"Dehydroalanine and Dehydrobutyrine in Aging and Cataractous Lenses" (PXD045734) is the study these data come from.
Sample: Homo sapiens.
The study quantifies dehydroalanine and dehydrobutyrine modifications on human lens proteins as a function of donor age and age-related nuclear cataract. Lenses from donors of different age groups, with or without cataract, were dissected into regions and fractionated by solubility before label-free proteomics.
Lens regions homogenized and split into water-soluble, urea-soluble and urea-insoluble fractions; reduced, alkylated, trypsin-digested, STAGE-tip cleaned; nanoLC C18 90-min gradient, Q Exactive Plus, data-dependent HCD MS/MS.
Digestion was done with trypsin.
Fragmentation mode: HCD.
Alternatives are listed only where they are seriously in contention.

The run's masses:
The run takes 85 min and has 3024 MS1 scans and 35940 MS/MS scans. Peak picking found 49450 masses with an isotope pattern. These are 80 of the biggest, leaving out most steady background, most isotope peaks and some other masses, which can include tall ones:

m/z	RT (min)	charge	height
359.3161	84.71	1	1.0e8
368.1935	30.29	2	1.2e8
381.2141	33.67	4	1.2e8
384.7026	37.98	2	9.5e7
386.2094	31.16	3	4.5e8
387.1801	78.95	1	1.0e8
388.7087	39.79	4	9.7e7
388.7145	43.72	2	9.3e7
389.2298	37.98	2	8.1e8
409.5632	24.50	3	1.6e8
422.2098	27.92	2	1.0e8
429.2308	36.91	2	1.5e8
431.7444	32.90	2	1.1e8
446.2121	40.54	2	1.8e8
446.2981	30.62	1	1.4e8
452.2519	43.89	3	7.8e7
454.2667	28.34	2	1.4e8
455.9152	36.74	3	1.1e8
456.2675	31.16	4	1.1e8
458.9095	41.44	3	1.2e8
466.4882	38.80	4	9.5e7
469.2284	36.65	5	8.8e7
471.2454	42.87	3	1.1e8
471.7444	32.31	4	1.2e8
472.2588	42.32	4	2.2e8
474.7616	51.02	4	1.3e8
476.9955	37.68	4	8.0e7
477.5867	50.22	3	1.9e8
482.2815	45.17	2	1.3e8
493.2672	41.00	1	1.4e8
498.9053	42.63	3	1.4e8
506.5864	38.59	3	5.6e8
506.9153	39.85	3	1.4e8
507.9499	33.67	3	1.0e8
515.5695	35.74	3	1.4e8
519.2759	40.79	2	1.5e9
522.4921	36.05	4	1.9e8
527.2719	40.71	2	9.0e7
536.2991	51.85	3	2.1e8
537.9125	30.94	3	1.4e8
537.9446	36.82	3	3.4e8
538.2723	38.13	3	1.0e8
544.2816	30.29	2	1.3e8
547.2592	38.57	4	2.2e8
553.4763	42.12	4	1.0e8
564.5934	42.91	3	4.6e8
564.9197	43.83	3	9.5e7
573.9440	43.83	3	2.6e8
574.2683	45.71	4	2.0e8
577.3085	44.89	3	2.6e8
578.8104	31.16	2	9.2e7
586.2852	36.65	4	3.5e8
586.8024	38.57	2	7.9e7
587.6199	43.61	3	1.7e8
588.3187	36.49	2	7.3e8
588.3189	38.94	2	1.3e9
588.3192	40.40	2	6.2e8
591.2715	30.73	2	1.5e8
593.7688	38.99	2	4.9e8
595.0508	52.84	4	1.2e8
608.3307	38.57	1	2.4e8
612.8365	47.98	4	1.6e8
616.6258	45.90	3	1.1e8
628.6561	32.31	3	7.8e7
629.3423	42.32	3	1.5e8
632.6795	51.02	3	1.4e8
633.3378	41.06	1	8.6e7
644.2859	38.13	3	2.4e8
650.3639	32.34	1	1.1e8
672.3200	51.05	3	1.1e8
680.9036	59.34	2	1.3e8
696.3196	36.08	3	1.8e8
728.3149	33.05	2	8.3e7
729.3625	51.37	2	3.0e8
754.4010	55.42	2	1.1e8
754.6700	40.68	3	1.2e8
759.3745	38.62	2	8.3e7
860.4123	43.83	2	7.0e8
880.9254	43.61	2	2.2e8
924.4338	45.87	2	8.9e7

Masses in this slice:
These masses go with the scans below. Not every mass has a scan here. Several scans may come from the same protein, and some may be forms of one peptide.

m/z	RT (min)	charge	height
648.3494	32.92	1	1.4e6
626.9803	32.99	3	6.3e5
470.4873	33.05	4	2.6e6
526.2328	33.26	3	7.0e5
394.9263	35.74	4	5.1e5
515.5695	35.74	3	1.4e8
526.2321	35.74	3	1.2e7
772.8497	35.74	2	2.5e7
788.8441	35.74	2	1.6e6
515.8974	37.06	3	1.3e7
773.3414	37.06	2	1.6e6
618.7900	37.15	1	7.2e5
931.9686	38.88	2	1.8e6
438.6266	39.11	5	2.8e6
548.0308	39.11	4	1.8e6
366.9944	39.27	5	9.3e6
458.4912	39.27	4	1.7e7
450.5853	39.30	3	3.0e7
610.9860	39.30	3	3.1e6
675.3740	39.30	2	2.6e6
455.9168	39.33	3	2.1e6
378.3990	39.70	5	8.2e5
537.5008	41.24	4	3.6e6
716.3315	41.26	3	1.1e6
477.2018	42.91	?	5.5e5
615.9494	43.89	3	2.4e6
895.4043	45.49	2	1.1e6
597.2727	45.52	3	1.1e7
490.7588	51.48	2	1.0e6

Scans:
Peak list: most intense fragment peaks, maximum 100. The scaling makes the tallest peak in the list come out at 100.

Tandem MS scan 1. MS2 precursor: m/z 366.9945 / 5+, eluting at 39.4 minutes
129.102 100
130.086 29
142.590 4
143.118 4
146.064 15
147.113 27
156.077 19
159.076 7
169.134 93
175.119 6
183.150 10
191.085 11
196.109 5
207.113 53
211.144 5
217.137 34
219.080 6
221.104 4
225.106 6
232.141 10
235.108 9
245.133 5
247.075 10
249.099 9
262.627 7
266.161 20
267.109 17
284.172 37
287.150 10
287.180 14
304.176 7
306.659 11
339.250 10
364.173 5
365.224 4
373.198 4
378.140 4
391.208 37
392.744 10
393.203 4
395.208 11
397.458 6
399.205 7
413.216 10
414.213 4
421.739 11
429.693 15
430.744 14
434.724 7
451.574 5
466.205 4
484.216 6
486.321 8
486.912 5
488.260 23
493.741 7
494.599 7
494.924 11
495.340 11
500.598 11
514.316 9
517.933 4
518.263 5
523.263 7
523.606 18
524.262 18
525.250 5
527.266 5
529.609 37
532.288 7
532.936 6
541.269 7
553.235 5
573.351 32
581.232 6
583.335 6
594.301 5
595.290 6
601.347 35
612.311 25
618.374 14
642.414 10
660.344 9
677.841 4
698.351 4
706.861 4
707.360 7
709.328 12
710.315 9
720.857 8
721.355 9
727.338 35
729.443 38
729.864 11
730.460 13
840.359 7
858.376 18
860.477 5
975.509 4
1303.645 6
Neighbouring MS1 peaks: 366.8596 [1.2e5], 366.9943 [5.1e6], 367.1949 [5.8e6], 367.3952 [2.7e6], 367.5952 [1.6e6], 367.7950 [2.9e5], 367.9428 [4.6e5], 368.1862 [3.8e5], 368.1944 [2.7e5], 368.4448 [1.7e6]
Matched peaks: 129.102 is y1-H2O+, 207.113 is y3++, 284.172 is y2+, 391.208 is internal SFR, 529.609 is y13+++, 727.338 is y6+, 217.137 is a2+, 130.086 is y1-NH3+, 147.113 is y1+, 612.311 is y5+, 488.260 is internal SFRP, 266.161 is y2-H2O+, 858.376 is y7+, 429.693 is y7++, 709.328 is y6-H2O+, 395.208 is y3-H2O+, 306.659 is y5++, 500.598 is y12+++, 495.340 is internal RPIK, 413.216 is y3+, 710.315 is y6-NH3+, 514.316 is internal FRPI, 840.359 is y7-H2O+, 493.741 is y8++, 541.269 is y4+, 262.627 is y4-NH3++, 523.263 is y4-H2O+, 595.290 is y5-NH3+, 594.301 is y5-H2O+, 364.173 is y6++, 245.133 is b2+, 451.574 is y11+++, 142.590 is y2++, 373.198 is internal SFR-H2O, 466.205 is internal AQEH
Proposed peptide: LMSFRPIKMDAQEHK, confident
Protein: Beta-crystallin B1 (CRYBB1, P53674)

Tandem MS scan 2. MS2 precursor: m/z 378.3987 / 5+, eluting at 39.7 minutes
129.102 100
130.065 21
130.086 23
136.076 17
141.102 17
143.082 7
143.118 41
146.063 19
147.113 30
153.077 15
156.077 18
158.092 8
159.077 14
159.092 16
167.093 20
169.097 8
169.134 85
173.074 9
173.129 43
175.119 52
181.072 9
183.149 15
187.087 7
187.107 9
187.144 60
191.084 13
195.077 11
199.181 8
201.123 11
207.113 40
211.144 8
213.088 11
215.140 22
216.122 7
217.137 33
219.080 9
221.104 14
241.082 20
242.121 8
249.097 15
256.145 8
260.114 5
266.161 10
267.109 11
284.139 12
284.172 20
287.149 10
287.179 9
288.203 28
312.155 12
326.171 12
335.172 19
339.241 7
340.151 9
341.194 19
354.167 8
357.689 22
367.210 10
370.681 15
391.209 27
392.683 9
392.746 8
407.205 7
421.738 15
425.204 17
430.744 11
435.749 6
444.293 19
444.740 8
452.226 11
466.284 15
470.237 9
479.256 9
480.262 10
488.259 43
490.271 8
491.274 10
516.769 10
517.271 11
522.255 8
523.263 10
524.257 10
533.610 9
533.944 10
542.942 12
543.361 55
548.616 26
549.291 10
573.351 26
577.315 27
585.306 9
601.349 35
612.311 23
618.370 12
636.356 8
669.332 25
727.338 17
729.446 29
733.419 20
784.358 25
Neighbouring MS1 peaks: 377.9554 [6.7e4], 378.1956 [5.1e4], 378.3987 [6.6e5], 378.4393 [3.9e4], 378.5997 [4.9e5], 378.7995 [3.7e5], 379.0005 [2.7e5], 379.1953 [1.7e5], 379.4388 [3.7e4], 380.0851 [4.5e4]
Matched peaks: 129.102 is y1-H2O+, 217.137 is a2+, 147.113 is y1+, 548.616 is y13+++, 669.332 is y5+, 784.358 is y6+, 130.086 is y1-NH3+, 357.689 is b6-H2O++, 284.172 is y2+, 335.172 is y5++, 452.226 is y3-H2O+, 266.161 is y2-H2O+, 392.683 is y6++, 470.237 is y3+, 522.255 is y8++
Proposed peptide: LMSFRPIKMDAQE(cam)HK, doubtful; or LMSFRPIKMDAQEH(cam)K, doubtful
Protein: Beta-crystallin B1 (CRYBB1, P53674), if the peptide is right

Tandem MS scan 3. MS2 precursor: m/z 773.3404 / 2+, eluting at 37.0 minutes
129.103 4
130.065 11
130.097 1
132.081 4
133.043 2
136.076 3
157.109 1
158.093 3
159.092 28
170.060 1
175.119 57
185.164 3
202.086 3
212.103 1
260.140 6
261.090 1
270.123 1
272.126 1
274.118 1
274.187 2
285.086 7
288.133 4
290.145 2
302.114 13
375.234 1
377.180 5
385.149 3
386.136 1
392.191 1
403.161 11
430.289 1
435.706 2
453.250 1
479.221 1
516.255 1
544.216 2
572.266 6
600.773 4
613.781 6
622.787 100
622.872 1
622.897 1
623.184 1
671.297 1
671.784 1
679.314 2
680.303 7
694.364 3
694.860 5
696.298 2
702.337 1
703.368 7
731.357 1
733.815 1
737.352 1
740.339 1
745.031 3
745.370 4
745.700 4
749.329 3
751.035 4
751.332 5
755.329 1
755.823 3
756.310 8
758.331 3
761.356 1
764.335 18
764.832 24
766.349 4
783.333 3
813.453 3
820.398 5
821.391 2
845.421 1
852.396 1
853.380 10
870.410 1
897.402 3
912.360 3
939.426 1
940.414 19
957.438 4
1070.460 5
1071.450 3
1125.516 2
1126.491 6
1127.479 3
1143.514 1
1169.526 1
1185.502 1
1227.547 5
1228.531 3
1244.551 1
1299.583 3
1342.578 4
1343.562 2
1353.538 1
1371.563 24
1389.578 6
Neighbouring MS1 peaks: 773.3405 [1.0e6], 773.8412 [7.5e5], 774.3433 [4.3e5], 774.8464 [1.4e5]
Matched peaks: 622.787 is y10++, 175.119 is y1+, 159.092 is Imm-W, 764.832 is p-NH3++, 1371.563 is b11+, 940.414 is y8-NH3+, 764.335 is p-H2O++, 302.114 is b2+, 403.161 is b3+, 853.380 is y7-NH3+, 285.086 is b2-NH3+, 680.303 is y11++, 613.781 is y10-H2O++, 1126.491 is y9-NH3+, 572.266 is y9++, 260.140 is internal TW-CO, 1227.547 is y10-NH3+, 377.180 is y3+, 288.133 is internal TW, 1342.578 is y11-NH3+, 766.349 is y6-NH3+, 957.438 is y8+, 385.149 is b3-H2O+, 136.076 is Imm-Y, 158.093 is y1-NH3+, 1343.562 is a11+, 679.314 is y5-NH3+, 290.145 is y2+, 435.706 is y7++, 1125.516 is y9-H2O+, 157.109 is y1-H2O+, 479.221 is y8++, 386.136 is b3-NH3+, 274.118 is a2+, 270.123 is internal TW-H2O, 516.255 is y4-NH3+, 1143.514 is y9+, 870.410 is y7+, 939.426 is y8-H2O+, 852.396 is y7-H2O+, 671.784 is y11-NH3++, 1353.538 is b11-H2O+, 1244.551 is y10+, 671.297 is y11-H2O++, 392.191 is y6++
Proposed peptide: WN(deam)TWSSSYRSDR, confident
Protein: Beta-crystallin B1 (CRYBB1, P53674)

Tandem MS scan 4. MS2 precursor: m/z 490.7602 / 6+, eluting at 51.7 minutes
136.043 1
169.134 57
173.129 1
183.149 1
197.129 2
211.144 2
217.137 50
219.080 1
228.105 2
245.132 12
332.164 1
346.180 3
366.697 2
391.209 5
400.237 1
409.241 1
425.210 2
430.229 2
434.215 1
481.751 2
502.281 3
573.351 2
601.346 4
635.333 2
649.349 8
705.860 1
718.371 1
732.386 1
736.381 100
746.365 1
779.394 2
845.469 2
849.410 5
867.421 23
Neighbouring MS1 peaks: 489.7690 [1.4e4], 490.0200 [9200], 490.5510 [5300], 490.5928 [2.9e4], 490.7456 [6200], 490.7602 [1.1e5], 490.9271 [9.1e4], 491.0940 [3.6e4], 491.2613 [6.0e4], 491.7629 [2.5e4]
Matched peaks: 217.137 is a2+, 245.132 is b2+, 391.209 is internal SFR, 635.333 is b5+, 845.469 is b7+, 366.697 is b6++, 332.164 is b3+, 732.386 is b6+
Proposed peptide: LMSFRPIKMDAQEHKISLFEGANFK at M+2, tentative; or LMSFRPIKMDAQEHKISLFEGAN(deam)FK at M+1, doubtful
Protein: Beta-crystallin B1 (CRYBB1, P53674), if the peptide is right

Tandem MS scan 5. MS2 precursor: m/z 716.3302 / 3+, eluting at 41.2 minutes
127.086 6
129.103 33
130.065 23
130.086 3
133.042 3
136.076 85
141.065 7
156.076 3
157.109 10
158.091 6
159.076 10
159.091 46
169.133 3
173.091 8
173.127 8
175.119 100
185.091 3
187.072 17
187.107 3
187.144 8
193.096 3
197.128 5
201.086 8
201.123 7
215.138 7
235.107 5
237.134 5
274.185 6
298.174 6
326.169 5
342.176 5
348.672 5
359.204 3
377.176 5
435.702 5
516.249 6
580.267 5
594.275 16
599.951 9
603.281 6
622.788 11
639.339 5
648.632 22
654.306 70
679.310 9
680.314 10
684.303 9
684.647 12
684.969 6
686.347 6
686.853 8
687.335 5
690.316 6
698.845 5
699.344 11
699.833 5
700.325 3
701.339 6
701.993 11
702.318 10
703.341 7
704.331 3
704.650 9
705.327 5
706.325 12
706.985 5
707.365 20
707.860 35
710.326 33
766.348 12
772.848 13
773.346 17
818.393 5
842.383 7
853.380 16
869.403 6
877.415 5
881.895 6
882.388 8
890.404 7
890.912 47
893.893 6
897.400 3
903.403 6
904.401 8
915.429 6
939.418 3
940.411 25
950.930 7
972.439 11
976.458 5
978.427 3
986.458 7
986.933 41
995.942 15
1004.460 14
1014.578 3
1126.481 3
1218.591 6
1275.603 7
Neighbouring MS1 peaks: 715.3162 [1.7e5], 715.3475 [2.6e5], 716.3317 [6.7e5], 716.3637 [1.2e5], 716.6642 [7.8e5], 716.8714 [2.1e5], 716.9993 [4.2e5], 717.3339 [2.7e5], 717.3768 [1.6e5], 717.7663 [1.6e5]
Against scan 3, the neutral mass is about 601.30 Da heavier. The peaks in common include scan 3's y1+, y3+, y7++ and y10++. Moved by the same mass: scan 3's b2+ to 903.403 (b7+ here), b3+ to 1004.460 (b8+ here).
Matched peaks: 175.119 is y1+, 136.076 is Imm-Y, 654.306 is y15+++, 890.912 is y14-NH3++, 159.091 is Imm-W, 986.933 is b16++, 710.326 is p-H2O+++, 940.411 is y8-NH3+, 187.072 is b2+, 773.346 is y12++ isotope, 853.380 is y7-NH3+, 1004.460 is b8+, 772.848 is y12++, 766.348 is y6-NH3+, 972.439 is y15-NH3++, 622.788 is y10++, 159.076 is a2+, 157.109 is y1-H2O+, 599.951 is y14+++, 679.310 is y5-NH3+, 986.458 is b8-H2O+, 842.383 is y13-NH3++, 516.249 is y4-NH3+, 903.403 is b7+, 158.091 is y1-NH3+, 377.176 is y3+, 435.702 is y7++, 976.458 is a8+, 348.672 is y5++, 1126.481 is y9-NH3+, 978.427 is b16-NH3++
Proposed peptide: GEYPRWNTWSSSYRSDR, confident
Protein: Beta-crystallin B1 (CRYBB1, P53674)

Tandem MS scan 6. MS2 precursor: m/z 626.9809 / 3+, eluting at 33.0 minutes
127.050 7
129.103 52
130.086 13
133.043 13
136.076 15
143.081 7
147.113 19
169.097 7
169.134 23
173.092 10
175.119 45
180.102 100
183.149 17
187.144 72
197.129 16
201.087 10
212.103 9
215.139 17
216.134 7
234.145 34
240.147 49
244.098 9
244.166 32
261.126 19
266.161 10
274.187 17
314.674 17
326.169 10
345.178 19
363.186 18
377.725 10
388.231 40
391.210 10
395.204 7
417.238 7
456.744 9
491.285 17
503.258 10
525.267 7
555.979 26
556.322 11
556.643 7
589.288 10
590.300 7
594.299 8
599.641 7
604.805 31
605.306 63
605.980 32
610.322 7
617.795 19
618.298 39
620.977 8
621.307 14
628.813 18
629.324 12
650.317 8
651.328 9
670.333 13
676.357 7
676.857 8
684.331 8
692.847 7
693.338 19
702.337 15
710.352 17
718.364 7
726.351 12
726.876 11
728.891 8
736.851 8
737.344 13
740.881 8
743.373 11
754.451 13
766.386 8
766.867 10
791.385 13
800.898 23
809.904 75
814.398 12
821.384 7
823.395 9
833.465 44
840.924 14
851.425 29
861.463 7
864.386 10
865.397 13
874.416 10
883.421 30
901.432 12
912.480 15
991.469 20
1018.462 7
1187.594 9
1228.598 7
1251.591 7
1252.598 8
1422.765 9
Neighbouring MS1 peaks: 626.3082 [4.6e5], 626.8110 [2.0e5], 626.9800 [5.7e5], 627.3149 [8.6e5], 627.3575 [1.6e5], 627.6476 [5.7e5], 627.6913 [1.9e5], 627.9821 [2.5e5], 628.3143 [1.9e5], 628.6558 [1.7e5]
Matched peaks: 809.904 is y13++, 129.103 is y1-H2O+, 833.465 is a7+, 883.421 is y14++, 851.425 is y14-CH4SO++, 800.898 is y13-H2O++, 261.126 is b2+, 147.113 is y1+, 197.129 is b2-CH4SO+, 621.307 is p-NH3+++, 130.086 is y1-NH3+, 266.161 is y2-H2O+, 326.169 is b5++, 874.416 is y14-H2O++, 651.328 is b5+, 766.386 is y12++, 620.977 is p-H2O+++, 594.299 is y5-H2O+, 1018.462 is y8+, 395.204 is y3-H2O+, 861.463 is b7+, 692.847 is y11++, 1228.598 is y10+
Proposed peptide: LM(ox)SFRPIKM(diox)DAQEHK, fairly confident
Protein: Beta-crystallin B1 (CRYBB1, P53674)

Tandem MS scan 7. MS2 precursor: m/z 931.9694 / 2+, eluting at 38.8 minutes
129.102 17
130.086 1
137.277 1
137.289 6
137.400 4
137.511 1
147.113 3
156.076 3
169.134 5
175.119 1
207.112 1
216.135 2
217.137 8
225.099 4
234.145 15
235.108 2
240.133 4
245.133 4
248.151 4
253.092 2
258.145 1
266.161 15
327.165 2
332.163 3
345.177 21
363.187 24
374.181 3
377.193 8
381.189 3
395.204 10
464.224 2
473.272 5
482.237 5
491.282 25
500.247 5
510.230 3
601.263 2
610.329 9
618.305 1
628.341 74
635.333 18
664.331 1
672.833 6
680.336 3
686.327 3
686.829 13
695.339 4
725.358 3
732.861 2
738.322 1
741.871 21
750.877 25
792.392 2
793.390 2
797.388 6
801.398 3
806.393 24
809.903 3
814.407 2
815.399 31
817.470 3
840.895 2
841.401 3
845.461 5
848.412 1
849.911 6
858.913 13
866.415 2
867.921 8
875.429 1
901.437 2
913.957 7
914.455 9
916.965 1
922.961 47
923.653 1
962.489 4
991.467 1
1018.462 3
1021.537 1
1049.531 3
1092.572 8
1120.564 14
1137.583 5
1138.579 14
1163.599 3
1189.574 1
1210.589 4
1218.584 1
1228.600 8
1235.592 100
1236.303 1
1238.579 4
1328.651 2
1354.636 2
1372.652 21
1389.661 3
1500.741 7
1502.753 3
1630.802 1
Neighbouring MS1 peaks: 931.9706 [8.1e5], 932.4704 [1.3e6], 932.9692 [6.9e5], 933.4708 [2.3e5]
Matched peaks: 922.961 is p-H2O++, 635.333 is b5+, 129.102 is y1-H2O+, 266.161 is y2-H2O+, 858.913 is b14++, 395.204 is y3-H2O+, 1228.600 is y10+, 217.137 is a2+, 849.911 is b14-H2O++, 845.461 is b7+, 245.133 is b2+, 1210.589 is y10-H2O+, 147.113 is y1+, 809.903 is y13++, 817.470 is a7+, 801.398 is y13-NH3++, 332.163 is b3+, 1018.462 is y8+, 866.415 is y14-H2O++, 618.305 is b5-NH3+, 875.429 is y14++, 130.086 is y1-NH3+
Proposed peptide: LMSFRPIKM(diox)DAQEHK, tentative
Protein: Beta-crystallin B1 (CRYBB1, P53674), if the peptide is right

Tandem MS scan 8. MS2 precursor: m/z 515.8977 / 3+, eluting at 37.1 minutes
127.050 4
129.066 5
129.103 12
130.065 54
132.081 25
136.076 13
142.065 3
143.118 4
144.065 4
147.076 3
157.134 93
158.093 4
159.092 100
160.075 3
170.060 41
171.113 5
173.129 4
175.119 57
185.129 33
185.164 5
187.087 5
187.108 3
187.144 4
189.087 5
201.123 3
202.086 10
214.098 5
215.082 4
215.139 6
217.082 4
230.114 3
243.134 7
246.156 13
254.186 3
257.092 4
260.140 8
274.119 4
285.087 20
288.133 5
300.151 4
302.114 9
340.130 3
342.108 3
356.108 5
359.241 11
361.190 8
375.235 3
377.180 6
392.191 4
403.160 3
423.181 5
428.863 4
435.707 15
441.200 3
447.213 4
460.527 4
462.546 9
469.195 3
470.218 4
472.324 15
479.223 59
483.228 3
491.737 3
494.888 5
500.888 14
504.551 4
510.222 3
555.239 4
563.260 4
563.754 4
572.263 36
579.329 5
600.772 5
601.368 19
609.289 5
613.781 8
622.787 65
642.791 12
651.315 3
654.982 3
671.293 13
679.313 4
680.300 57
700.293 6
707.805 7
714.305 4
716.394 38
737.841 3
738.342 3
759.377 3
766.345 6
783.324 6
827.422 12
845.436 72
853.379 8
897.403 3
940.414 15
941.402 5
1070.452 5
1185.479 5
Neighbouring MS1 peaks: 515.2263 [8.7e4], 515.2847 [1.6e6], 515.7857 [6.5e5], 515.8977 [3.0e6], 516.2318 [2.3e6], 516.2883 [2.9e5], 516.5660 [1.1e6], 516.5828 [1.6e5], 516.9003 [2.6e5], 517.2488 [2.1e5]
The same neutral mass as scan 3, at another charge and at about the same time. Shared peaks include scan 3's y1+, y3+, y6++, y7++, y8++, y9++, y10++ and y11++.
Matched peaks: 159.092 is Imm-W, 622.787 is y10++, 479.223 is y8++, 680.300 is y11++, 175.119 is y1+, 572.263 is y9++, 285.087 is b2-NH3+, 435.707 is y7++, 940.414 is y8-NH3+, 136.076 is Imm-Y, 671.293 is y11-H2O++, 302.114 is b2+, 853.379 is y7-NH3+, 613.781 is y10-H2O++, 260.140 is internal TW-CO, 766.345 is y6-NH3+, 377.180 is y3+, 189.087 is internal N(deam)T-CO, 288.133 is internal TW, 563.260 is y9-H2O++, 392.191 is y6++, 563.754 is y9-NH3++, 274.119 is a2+, 158.093 is y1-NH3+, 679.313 is y5-NH3+, 217.082 is internal N(deam)T, 470.218 is y8-H2O++, 403.160 is b3+, 510.222 is p-NH3+++
Proposed peptide: WN(deam)TWSSSYRSDR, confident
Protein: Beta-crystallin B1 (CRYBB1, P53674)

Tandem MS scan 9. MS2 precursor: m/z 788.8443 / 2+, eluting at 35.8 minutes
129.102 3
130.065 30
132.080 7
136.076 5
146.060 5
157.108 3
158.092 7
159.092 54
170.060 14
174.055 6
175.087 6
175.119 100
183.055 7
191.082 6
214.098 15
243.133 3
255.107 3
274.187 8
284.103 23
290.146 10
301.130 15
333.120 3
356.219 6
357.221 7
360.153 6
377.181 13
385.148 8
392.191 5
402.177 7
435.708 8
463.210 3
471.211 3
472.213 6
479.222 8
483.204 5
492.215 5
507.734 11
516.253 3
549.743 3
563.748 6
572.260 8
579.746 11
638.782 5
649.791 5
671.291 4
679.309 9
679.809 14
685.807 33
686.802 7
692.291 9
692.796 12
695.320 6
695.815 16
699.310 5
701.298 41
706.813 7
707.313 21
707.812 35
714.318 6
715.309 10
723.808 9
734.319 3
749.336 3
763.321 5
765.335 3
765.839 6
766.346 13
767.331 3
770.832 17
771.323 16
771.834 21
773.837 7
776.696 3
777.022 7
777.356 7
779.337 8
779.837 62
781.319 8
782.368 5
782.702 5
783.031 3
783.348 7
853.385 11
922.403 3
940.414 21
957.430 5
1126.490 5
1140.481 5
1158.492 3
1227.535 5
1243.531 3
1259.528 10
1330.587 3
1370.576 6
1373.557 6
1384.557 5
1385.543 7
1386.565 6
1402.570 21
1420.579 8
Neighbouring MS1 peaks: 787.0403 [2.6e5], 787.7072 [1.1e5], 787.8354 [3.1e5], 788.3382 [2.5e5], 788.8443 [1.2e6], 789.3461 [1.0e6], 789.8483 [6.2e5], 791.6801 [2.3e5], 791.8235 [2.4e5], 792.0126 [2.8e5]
Compared with scan 8, the neutral mass is about 31.00 Da heavier. The peaks in common include that scan's y1+, y3+, y6++, y7++ and y8++.
Matched peaks: 175.119 is y1+, 779.837 is p-H2O++, 159.092 is Imm-W, 284.103 is b2-NH3+, 940.414 is y8-NH3+, 1402.570 is b11+, 301.130 is b2+, 766.346 is y6-NH3+, 377.181 is y3+, 579.746 is y9-NH3++, 853.385 is y7-NH3+, 290.146 is y2+, 1259.528 is y10-NH3+, 479.222 is y8++, 385.148 is b3-NH3+, 435.708 is y7++, 402.177 is b3+, 1385.543 is b11-NH3+, 686.802 is y11-H2O++, 158.092 is y1-NH3+, 360.153 is y3-NH3+, 1384.557 is b11-H2O+, 638.782 is y10++, 136.076 is Imm-Y, 392.191 is y6++, 157.108 is y1-H2O+, 516.253 is y4-NH3+, 1158.492 is y9-NH3+
Proposed peptide: WNTW(diox)SSSYRSDR, fairly confident
Protein: Beta-crystallin B1 (CRYBB1, P53674)

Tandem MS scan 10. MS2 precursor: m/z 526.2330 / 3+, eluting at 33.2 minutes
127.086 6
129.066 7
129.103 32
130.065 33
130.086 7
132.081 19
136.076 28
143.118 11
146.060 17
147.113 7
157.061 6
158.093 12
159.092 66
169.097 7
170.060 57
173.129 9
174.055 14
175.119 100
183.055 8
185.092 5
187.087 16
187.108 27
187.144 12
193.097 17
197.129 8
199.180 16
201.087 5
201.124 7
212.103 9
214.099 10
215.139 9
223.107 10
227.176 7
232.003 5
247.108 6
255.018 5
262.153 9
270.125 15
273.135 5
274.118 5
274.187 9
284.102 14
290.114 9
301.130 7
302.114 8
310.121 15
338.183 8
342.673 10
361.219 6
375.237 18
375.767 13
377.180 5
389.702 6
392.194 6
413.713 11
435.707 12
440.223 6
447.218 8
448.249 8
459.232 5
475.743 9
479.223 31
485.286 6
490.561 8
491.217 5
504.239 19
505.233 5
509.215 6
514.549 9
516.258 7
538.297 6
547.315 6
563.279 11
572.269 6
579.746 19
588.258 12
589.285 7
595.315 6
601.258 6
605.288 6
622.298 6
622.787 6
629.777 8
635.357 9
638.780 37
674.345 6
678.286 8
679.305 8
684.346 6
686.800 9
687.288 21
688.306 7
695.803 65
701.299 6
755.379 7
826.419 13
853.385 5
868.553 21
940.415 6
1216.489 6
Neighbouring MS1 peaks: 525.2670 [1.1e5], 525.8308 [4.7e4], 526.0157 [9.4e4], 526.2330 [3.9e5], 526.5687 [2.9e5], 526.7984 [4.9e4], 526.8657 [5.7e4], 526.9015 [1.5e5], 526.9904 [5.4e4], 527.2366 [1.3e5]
The same neutral mass as scan 9, at another charge, but 3 min earlier. Recurring here: scan 9's b2+, y1+, y3+, y6++, y7++, y8++ and y10++.
Matched peaks: 175.119 is y1+, 159.092 is Imm-W, 695.803 is y11++, 638.780 is y10++, 479.223 is y8++, 136.076 is Imm-Y, 687.288 is y11-NH3++, 579.746 is y9-NH3++, 284.102 is b2-NH3+, 588.258 is y9++, 158.093 is y1-NH3+, 435.707 is y7++, 686.800 is y11-H2O++, 629.777 is y10-H2O++, 301.130 is b2+, 516.258 is y4-NH3+, 940.415 is y8-NH3+, 392.194 is y6++, 273.135 is a2+, 853.385 is y7-NH3+, 377.180 is y3+
Proposed peptide: WNTW(diox)SSSYRSDR, fairly confident
Protein: Beta-crystallin B1 (CRYBB1, P53674)

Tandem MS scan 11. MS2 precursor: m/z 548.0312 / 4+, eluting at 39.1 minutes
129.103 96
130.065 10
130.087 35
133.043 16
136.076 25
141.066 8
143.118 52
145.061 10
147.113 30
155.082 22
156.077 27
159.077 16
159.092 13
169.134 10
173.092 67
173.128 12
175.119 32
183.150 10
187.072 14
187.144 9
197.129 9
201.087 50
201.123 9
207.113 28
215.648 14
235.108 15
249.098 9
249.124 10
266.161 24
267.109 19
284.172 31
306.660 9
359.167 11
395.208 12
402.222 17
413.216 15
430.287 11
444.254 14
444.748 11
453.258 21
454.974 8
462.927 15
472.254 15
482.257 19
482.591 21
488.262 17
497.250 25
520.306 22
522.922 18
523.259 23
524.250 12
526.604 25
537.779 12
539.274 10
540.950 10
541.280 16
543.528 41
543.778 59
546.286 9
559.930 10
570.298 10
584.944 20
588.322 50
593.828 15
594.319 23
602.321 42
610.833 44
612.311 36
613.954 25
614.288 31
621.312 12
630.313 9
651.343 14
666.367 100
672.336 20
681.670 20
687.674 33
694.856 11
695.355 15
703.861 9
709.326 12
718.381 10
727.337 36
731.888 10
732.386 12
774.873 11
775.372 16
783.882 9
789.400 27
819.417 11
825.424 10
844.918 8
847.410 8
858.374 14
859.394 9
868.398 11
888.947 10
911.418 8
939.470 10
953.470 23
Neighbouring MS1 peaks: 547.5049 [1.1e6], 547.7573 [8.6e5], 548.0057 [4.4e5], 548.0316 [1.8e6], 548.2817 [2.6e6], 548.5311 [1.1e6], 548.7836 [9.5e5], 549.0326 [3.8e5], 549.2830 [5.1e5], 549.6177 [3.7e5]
Against scan 1, the neutral mass is about 358.16 Da heavier. The peaks in common include that scan's y1+, y2+, y3+, y3++, y5+, y5++, y6+ and y7+.
Matched peaks: 666.367 is b11++, 129.103 is y1-H2O+, 543.778 is p-NH3++++, 602.321 is b10++, 543.528 is p-H2O++++, 727.337 is y6+, 612.311 is y5+, 130.087 is y1-NH3+, 284.172 is y2+, 147.113 is y1+, 207.113 is y3++, 789.400 is b13++, 526.604 is b13+++, 497.250 is b8++, 266.161 is y2-H2O+, 953.470 is b16++, 523.259 is y4-H2O+, 681.670 is b17+++, 488.262 is b12+++, 472.254 is b4+, 413.216 is y3+, 858.374 is y7+, 444.254 is a4+, 395.208 is y3-H2O+, 732.386 is b12++ isotope, 524.250 is y4-NH3+, 709.326 is y6-H2O+, 359.167 is b3+, 888.947 is b15++, 731.888 is b12++, 306.660 is y5++
Proposed peptide: SDRLMSFRPIKMDAQEHK, confident
Protein: Beta-crystallin B1 (CRYBB1, P53674)

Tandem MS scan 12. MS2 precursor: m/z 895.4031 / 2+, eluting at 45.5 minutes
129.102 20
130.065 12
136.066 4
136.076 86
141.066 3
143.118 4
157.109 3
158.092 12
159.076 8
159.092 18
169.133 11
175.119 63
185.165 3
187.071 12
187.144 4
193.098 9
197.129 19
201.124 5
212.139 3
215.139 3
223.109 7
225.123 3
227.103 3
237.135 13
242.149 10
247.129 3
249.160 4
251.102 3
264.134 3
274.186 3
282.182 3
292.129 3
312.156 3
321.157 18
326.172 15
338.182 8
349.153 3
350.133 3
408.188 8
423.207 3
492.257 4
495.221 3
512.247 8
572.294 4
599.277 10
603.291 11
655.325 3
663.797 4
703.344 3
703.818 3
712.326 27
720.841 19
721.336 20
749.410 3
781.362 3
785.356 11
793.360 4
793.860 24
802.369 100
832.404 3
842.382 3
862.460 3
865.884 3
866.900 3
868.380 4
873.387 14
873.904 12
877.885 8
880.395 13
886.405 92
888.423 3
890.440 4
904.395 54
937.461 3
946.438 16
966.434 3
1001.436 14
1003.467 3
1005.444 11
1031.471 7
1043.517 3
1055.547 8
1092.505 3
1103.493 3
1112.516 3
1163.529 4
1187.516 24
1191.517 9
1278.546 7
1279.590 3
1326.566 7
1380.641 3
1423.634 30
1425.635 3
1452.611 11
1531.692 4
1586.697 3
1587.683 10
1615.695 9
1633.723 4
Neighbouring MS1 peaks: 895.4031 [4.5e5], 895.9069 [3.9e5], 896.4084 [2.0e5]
Matched peaks: 802.369 is y12++, 886.405 is y7+, 136.076 is Imm-Y, 175.119 is y1+, 904.395 is b7+, 1423.634 is y11-NH3+, 712.326 is y11-NH3++, 1187.516 is y9+, 793.860 is y12-NH3++, 720.841 is y11++, 321.157 is y2-NH3+, 159.092 is Imm-W, 1001.436 is y8+, 158.092 is y1-NH3+, 187.071 is b2+, 785.356 is y6+, 603.291 is b5+, 1005.444 is b8+, 1452.611 is b12+, 599.277 is y5+, 1587.683 is a13+, 1615.695 is b13+, 1191.517 is b9+, 159.076 is a2+, 338.182 is y2+, 512.247 is y4+, 408.188 is y3-NH3+, 1326.566 is y10-NH3+, 1278.546 is b10+, 223.109 is internal SY-CO, 663.797 is y10-NH3++, 793.360 is y12-H2O++, 1163.529 is a9+, 868.380 is y7-H2O+, 251.102 is internal SY, 350.133 is b3+, 495.221 is y4-NH3+, 866.900 is y13++, 1586.697 is y12-NH3+, 157.109 is y1-H2O+
Proposed peptide: GEYPRWN(deam)TWSSSYR, confident
Protein: Beta-crystallin B1 (CRYBB1, P53674)

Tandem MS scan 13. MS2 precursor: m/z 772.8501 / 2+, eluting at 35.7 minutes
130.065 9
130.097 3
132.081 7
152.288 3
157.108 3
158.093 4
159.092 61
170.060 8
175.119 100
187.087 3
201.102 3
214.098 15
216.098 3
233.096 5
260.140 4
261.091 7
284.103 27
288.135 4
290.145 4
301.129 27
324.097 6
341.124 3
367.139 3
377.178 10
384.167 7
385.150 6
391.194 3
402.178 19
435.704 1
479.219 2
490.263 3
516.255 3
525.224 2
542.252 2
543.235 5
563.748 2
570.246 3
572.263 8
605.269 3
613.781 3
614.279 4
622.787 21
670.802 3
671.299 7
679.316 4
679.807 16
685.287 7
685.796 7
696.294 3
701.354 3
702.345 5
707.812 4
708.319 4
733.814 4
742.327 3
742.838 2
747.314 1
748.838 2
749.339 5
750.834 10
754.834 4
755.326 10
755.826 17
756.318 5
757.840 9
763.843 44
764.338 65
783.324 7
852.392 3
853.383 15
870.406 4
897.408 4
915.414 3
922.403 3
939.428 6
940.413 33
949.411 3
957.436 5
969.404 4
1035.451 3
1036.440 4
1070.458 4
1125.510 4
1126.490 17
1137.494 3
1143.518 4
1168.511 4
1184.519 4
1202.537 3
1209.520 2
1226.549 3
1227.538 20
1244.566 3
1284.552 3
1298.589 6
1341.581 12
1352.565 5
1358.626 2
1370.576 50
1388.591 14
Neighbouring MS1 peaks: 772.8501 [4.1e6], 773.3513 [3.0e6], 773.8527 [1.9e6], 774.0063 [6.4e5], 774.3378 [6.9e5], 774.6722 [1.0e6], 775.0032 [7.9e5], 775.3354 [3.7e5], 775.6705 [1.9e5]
Compared with scan 3, the neutral mass is about 0.98 Da lighter. The peaks in common include that scan's y7+, y7++, y8+, y8++, y9+, y9++, y10+ and y10++. Shifted by that mass, divided by the ion's charge: scan 3's b2+ to 301.129, b3+ to 402.178, b11+ to 1370.576, y11++ to 679.807.
Matched peaks: 175.119 is y1+, 764.338 is p-NH3++, 159.092 is Imm-W, 1370.576 is b11+, 763.843 is p-H2O++, 940.413 is y8-NH3+, 301.129 is b2+, 284.103 is b2-NH3+, 622.787 is y10++, 1227.538 is y10-NH3+, 402.178 is b3+, 1126.490 is y9-NH3+, 679.807 is y11++, 853.383 is y7-NH3+, 1341.581 is y11-NH3+, 377.178 is y3+, 572.263 is y9++, 384.167 is b3-H2O+, 685.796 is b11++, 671.299 is y11-NH3++, 385.150 is b3-NH3+, 939.428 is y8-H2O+, 1352.565 is b11-H2O+, 957.436 is y8+, 290.145 is y2+, 158.093 is y1-NH3+, 260.140 is internal TW-CO, 679.316 is y5-NH3+, 288.135 is internal TW, 1168.511 is b9+, 1143.518 is y9+, 1125.510 is y9-H2O+, 614.279 is y10-NH3++, 870.406 is y7+, 852.392 is y7-H2O+, 1244.566 is y10+, 670.802 is y11-H2O++, 1226.549 is y10-H2O+, 516.255 is y4-NH3+, 157.108 is y1-H2O+, 216.098 is internal NT, 570.246 is b4-H2O+, 613.781 is y10-H2O++, 563.748 is y9-NH3++, 479.219 is y8++, 435.704 is y7++
Proposed peptide: WNTWSSSYRSDR, confident
Protein: Beta-crystallin B1 (CRYBB1, P53674)
Looks chimeric with: MEFTSSC(cam)PNVSER/2 at m/z 772.33, with 261.091 is b2+, 391.194 is y3+, 490.263 is y4+, 701.354 is y6+, 1035.451 is y9+

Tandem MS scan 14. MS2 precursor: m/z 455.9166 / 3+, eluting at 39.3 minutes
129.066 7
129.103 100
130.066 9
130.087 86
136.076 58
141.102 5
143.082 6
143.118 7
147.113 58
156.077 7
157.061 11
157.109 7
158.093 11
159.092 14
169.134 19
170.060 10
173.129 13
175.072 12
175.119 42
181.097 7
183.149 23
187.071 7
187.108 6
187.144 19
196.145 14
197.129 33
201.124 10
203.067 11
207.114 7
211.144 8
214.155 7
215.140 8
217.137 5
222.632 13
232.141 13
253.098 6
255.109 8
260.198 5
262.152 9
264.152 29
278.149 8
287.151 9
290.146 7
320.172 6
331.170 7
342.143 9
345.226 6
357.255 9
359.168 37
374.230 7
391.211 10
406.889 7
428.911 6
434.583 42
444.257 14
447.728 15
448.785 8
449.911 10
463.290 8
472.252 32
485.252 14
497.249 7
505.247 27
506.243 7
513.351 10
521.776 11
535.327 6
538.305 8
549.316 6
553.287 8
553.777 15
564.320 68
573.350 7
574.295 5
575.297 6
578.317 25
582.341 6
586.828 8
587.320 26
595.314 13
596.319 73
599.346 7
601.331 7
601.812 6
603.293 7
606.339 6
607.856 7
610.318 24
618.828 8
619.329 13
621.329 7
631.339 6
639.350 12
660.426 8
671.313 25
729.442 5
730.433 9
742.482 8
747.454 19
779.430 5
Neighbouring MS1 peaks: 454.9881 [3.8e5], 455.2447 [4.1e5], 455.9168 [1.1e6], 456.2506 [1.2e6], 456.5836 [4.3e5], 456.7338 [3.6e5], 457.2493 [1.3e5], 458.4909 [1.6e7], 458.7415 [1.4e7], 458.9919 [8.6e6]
Relative to scan 11, this peptide measures about 823.37 Da lighter. The peaks in common include that scan's b3+, b4+ and y1+.
Matched peaks: 129.103 is y1-H2O+, 130.087 is y1-NH3+, 147.113 is y1+, 434.583 is p-CH4SO+++, 359.168 is b3+, 472.252 is b4+, 505.247 is b8++, 610.318 is b10++, 747.454 is y6+, 553.777 is b9++, 444.257 is a4+, 175.072 is a2+, 203.067 is b2+, 449.911 is p-H2O+++, 513.351 is y4+, 391.211 is internal SFR, 342.143 is b3-NH3+, 730.433 is y6-NH3+, 660.426 is y5+, 331.170 is a3+, 374.230 is y6++, 631.339 is y10-NH3++, 582.341 is y9++, 260.198 is y2+, 729.442 is y6-H2O+
Proposed peptide: SDRLM(ox)SFRPIK, confident
Protein: Beta-crystallin B1 (CRYBB1, P53674)

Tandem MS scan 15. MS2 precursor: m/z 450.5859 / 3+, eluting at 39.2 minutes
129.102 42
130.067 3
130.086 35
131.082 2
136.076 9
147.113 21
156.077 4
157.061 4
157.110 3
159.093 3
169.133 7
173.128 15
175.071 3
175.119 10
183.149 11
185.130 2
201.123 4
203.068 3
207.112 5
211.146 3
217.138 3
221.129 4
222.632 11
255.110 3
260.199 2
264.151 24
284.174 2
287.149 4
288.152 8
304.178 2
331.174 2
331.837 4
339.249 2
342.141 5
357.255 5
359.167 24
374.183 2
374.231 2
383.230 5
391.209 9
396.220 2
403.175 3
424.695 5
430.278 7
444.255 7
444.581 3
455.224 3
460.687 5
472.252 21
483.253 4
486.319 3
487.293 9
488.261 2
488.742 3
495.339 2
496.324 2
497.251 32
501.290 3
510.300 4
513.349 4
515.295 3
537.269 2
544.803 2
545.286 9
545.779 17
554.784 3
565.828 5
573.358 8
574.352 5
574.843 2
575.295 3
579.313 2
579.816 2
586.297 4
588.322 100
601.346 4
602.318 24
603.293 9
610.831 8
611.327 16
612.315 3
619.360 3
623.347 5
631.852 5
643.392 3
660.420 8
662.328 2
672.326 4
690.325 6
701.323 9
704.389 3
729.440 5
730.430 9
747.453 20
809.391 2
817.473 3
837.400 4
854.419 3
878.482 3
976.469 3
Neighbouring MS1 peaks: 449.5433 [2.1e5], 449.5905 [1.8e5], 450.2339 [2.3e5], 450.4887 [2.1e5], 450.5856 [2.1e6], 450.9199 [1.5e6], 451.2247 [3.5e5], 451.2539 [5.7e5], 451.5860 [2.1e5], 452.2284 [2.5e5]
Against scan 14, the neutral mass is about 15.99 Da lighter. Recurring here: that scan's b3+, b4+, y1+, y2+, y4+, y5+, y6+ and y6++. Shifted by that mass, divided by the ion's charge: scan 14's b8++ to 497.251, b9++ to 545.779, b10++ to 602.318, y9++ to 574.352.
Matched peaks: 129.102 is y1-H2O+, 130.086 is y1-NH3+, 497.251 is b8++, 602.318 is b10++, 359.167 is b3+, 472.252 is b4+, 147.113 is y1+, 747.453 is y6+, 545.779 is b9++, 183.149 is internal PI-CO, 487.293 is y8-H2O++, 603.293 is b5+, 391.209 is internal SFR, 730.430 is y6-NH3+, 660.420 is y5+, 444.255 is a4+, 690.325 is b6+, 342.141 is b3-NH3+, 357.255 is y3+, 631.852 is y10++, 729.440 is y6-H2O+, 574.352 is y9++, 565.828 is y9-NH3++, 383.230 is y9+++, 623.347 is y10-NH3++, 513.349 is y4+, 837.400 is b7+, 976.469 is b8-NH3+, 175.071 is a2+, 488.742 is b8-NH3++, 878.482 is y7+, 575.295 is a5+, 643.392 is y5-NH3+, 444.581 is p-H2O+++, 203.068 is b2+, 211.146 is internal PI, 455.224 is b4-NH3+, 488.261 is internal SFRP, 331.174 is a3+, 496.324 is y4-NH3+, 537.269 is b9-NH3++, 304.178 is internal FR, 374.231 is y6++, 260.199 is y2+, 662.328 is a6+, 495.339 is y4-H2O+
Proposed peptide: SDRLMSFRPIK, confident
Protein: Beta-crystallin B1 (CRYBB1, P53674)

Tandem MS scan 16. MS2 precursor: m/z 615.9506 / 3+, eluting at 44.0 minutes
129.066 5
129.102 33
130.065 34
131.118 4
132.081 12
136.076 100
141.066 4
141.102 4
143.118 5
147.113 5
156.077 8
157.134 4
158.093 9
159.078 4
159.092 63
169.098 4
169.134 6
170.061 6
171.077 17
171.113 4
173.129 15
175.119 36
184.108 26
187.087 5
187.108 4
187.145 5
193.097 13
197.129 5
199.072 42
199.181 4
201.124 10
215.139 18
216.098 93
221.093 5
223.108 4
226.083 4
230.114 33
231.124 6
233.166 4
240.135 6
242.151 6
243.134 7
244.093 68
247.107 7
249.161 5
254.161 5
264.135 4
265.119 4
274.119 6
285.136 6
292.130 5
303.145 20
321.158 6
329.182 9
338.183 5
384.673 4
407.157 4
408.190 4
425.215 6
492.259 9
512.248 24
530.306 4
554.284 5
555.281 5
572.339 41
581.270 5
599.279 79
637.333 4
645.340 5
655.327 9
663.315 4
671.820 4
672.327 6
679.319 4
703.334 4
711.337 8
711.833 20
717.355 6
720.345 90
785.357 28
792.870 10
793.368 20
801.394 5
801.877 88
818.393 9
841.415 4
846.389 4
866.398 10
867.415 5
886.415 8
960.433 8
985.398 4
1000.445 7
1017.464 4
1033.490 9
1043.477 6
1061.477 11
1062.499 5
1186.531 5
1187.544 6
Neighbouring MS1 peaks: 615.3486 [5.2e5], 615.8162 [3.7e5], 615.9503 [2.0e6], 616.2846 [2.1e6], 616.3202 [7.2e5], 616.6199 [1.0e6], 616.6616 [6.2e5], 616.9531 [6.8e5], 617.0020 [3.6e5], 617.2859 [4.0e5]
Relative to scan 12, the neutral mass is about 56.04 Da heavier. Shared peaks include scan 12's y1+, y2+, y4+, y5+, y6+ and y7+. Shifted by that mass: that scan's b7+ to 960.433, b8+ to 1061.477.
Matched peaks: 136.076 is Imm-Y, 216.098 is a2+, 720.345 is y11++, 801.877 is y12++, 599.279 is y5+, 244.093 is b2+, 159.092 is Imm-W, 175.119 is y1+, 785.357 is y6+, 512.248 is y4+, 793.368 is y12-NH3++, 711.833 is y11-NH3++, 1061.477 is b8+, 866.398 is y13++, 792.870 is y12-H2O++, 1033.490 is a8+, 158.093 is y1-NH3+, 655.327 is internal PRWNT, 818.393 is a6+, 711.337 is y11-H2O++, 886.415 is y7+, 960.433 is b7+, 1000.445 is y8+, 425.215 is y3+, 672.327 is y10++ isotope, 1187.544 is y9+ isotope, 321.158 is y2-NH3+, 1043.477 is b8-H2O+, 274.119 is internal WS, 1186.531 is y9+, 254.161 is internal PR, 338.183 is y2+, 554.284 is internal PRWN, 581.270 is y5-H2O+, 407.157 is b3+, 671.820 is y10++, 384.673 is y6-NH3++, 846.389 is b6+, 408.190 is y3-NH3+, 226.083 is b2-H2O+, 841.415 is internal PRWNTW
Proposed peptide: (cam)-GEYPRWNTWSSSYR, fairly confident
Protein: Beta-crystallin B1 (CRYBB1, P53674)

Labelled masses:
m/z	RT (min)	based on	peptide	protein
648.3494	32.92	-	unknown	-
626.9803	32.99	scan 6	LM(ox)SFRPIKM(diox)DAQEHK	CRYBB1
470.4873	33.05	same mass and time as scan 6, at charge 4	LM(ox)SFRPIKM(diox)DAQEHK	CRYBB1
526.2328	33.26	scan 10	WNTW(diox)SSSYRSDR	CRYBB1
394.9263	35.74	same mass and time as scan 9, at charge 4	WNTW(diox)SSSYRSDR	CRYBB1
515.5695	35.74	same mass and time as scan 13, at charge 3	WNTWSSSYRSDR	CRYBB1
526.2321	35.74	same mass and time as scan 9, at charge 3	WNTW(diox)SSSYRSDR	CRYBB1
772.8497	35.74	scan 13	WNTWSSSYRSDR	CRYBB1
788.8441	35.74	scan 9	WNTW(diox)SSSYRSDR	CRYBB1
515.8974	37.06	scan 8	WN(deam)TWSSSYRSDR	CRYBB1
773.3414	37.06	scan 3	WN(deam)TWSSSYRSDR	CRYBB1
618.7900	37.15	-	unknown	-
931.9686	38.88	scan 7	LMSFRPIKM(diox)DAQEHK (only a guess)	CRYBB1, if the peptide is right
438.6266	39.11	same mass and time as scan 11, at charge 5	SDRLMSFRPIKMDAQEHK	CRYBB1
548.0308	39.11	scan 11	SDRLMSFRPIKMDAQEHK	CRYBB1
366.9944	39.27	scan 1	LMSFRPIKMDAQEHK	CRYBB1
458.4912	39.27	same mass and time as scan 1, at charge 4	LMSFRPIKMDAQEHK	CRYBB1
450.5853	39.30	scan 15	SDRLMSFRPIK	CRYBB1
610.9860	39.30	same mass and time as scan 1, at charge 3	LMSFRPIKMDAQEHK	CRYBB1
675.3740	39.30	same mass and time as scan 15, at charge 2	SDRLMSFRPIK	CRYBB1
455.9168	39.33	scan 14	SDRLM(ox)SFRPIK	CRYBB1
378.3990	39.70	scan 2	LMSFRPIKMDAQE(cam)HK (only a guess)	CRYBB1, if the peptide is right
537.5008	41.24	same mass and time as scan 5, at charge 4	GEYPRWNTWSSSYRSDR	CRYBB1
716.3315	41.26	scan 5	GEYPRWNTWSSSYRSDR	CRYBB1
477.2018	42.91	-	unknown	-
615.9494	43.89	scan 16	(cam)-GEYPRWNTWSSSYR	CRYBB1
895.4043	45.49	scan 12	GEYPRWN(deam)TWSSSYR	CRYBB1
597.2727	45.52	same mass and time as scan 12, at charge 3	GEYPRWN(deam)TWSSSYR	CRYBB1
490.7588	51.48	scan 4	LMSFRPIKMDAQEHKISLFEGANFK at M+2 (uncertain)	CRYBB1, if the peptide is right

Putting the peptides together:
- Scans 1, 3, 5, 6, 8, 9, 10, 11, 12, 13, 14, 15 and 16: 6 peptides of Beta-crystallin B1 (CRYBB1, P53674). These scans cover residues 119-150 of its 252 residues. Scans 2, 4 and 7 may belong here too.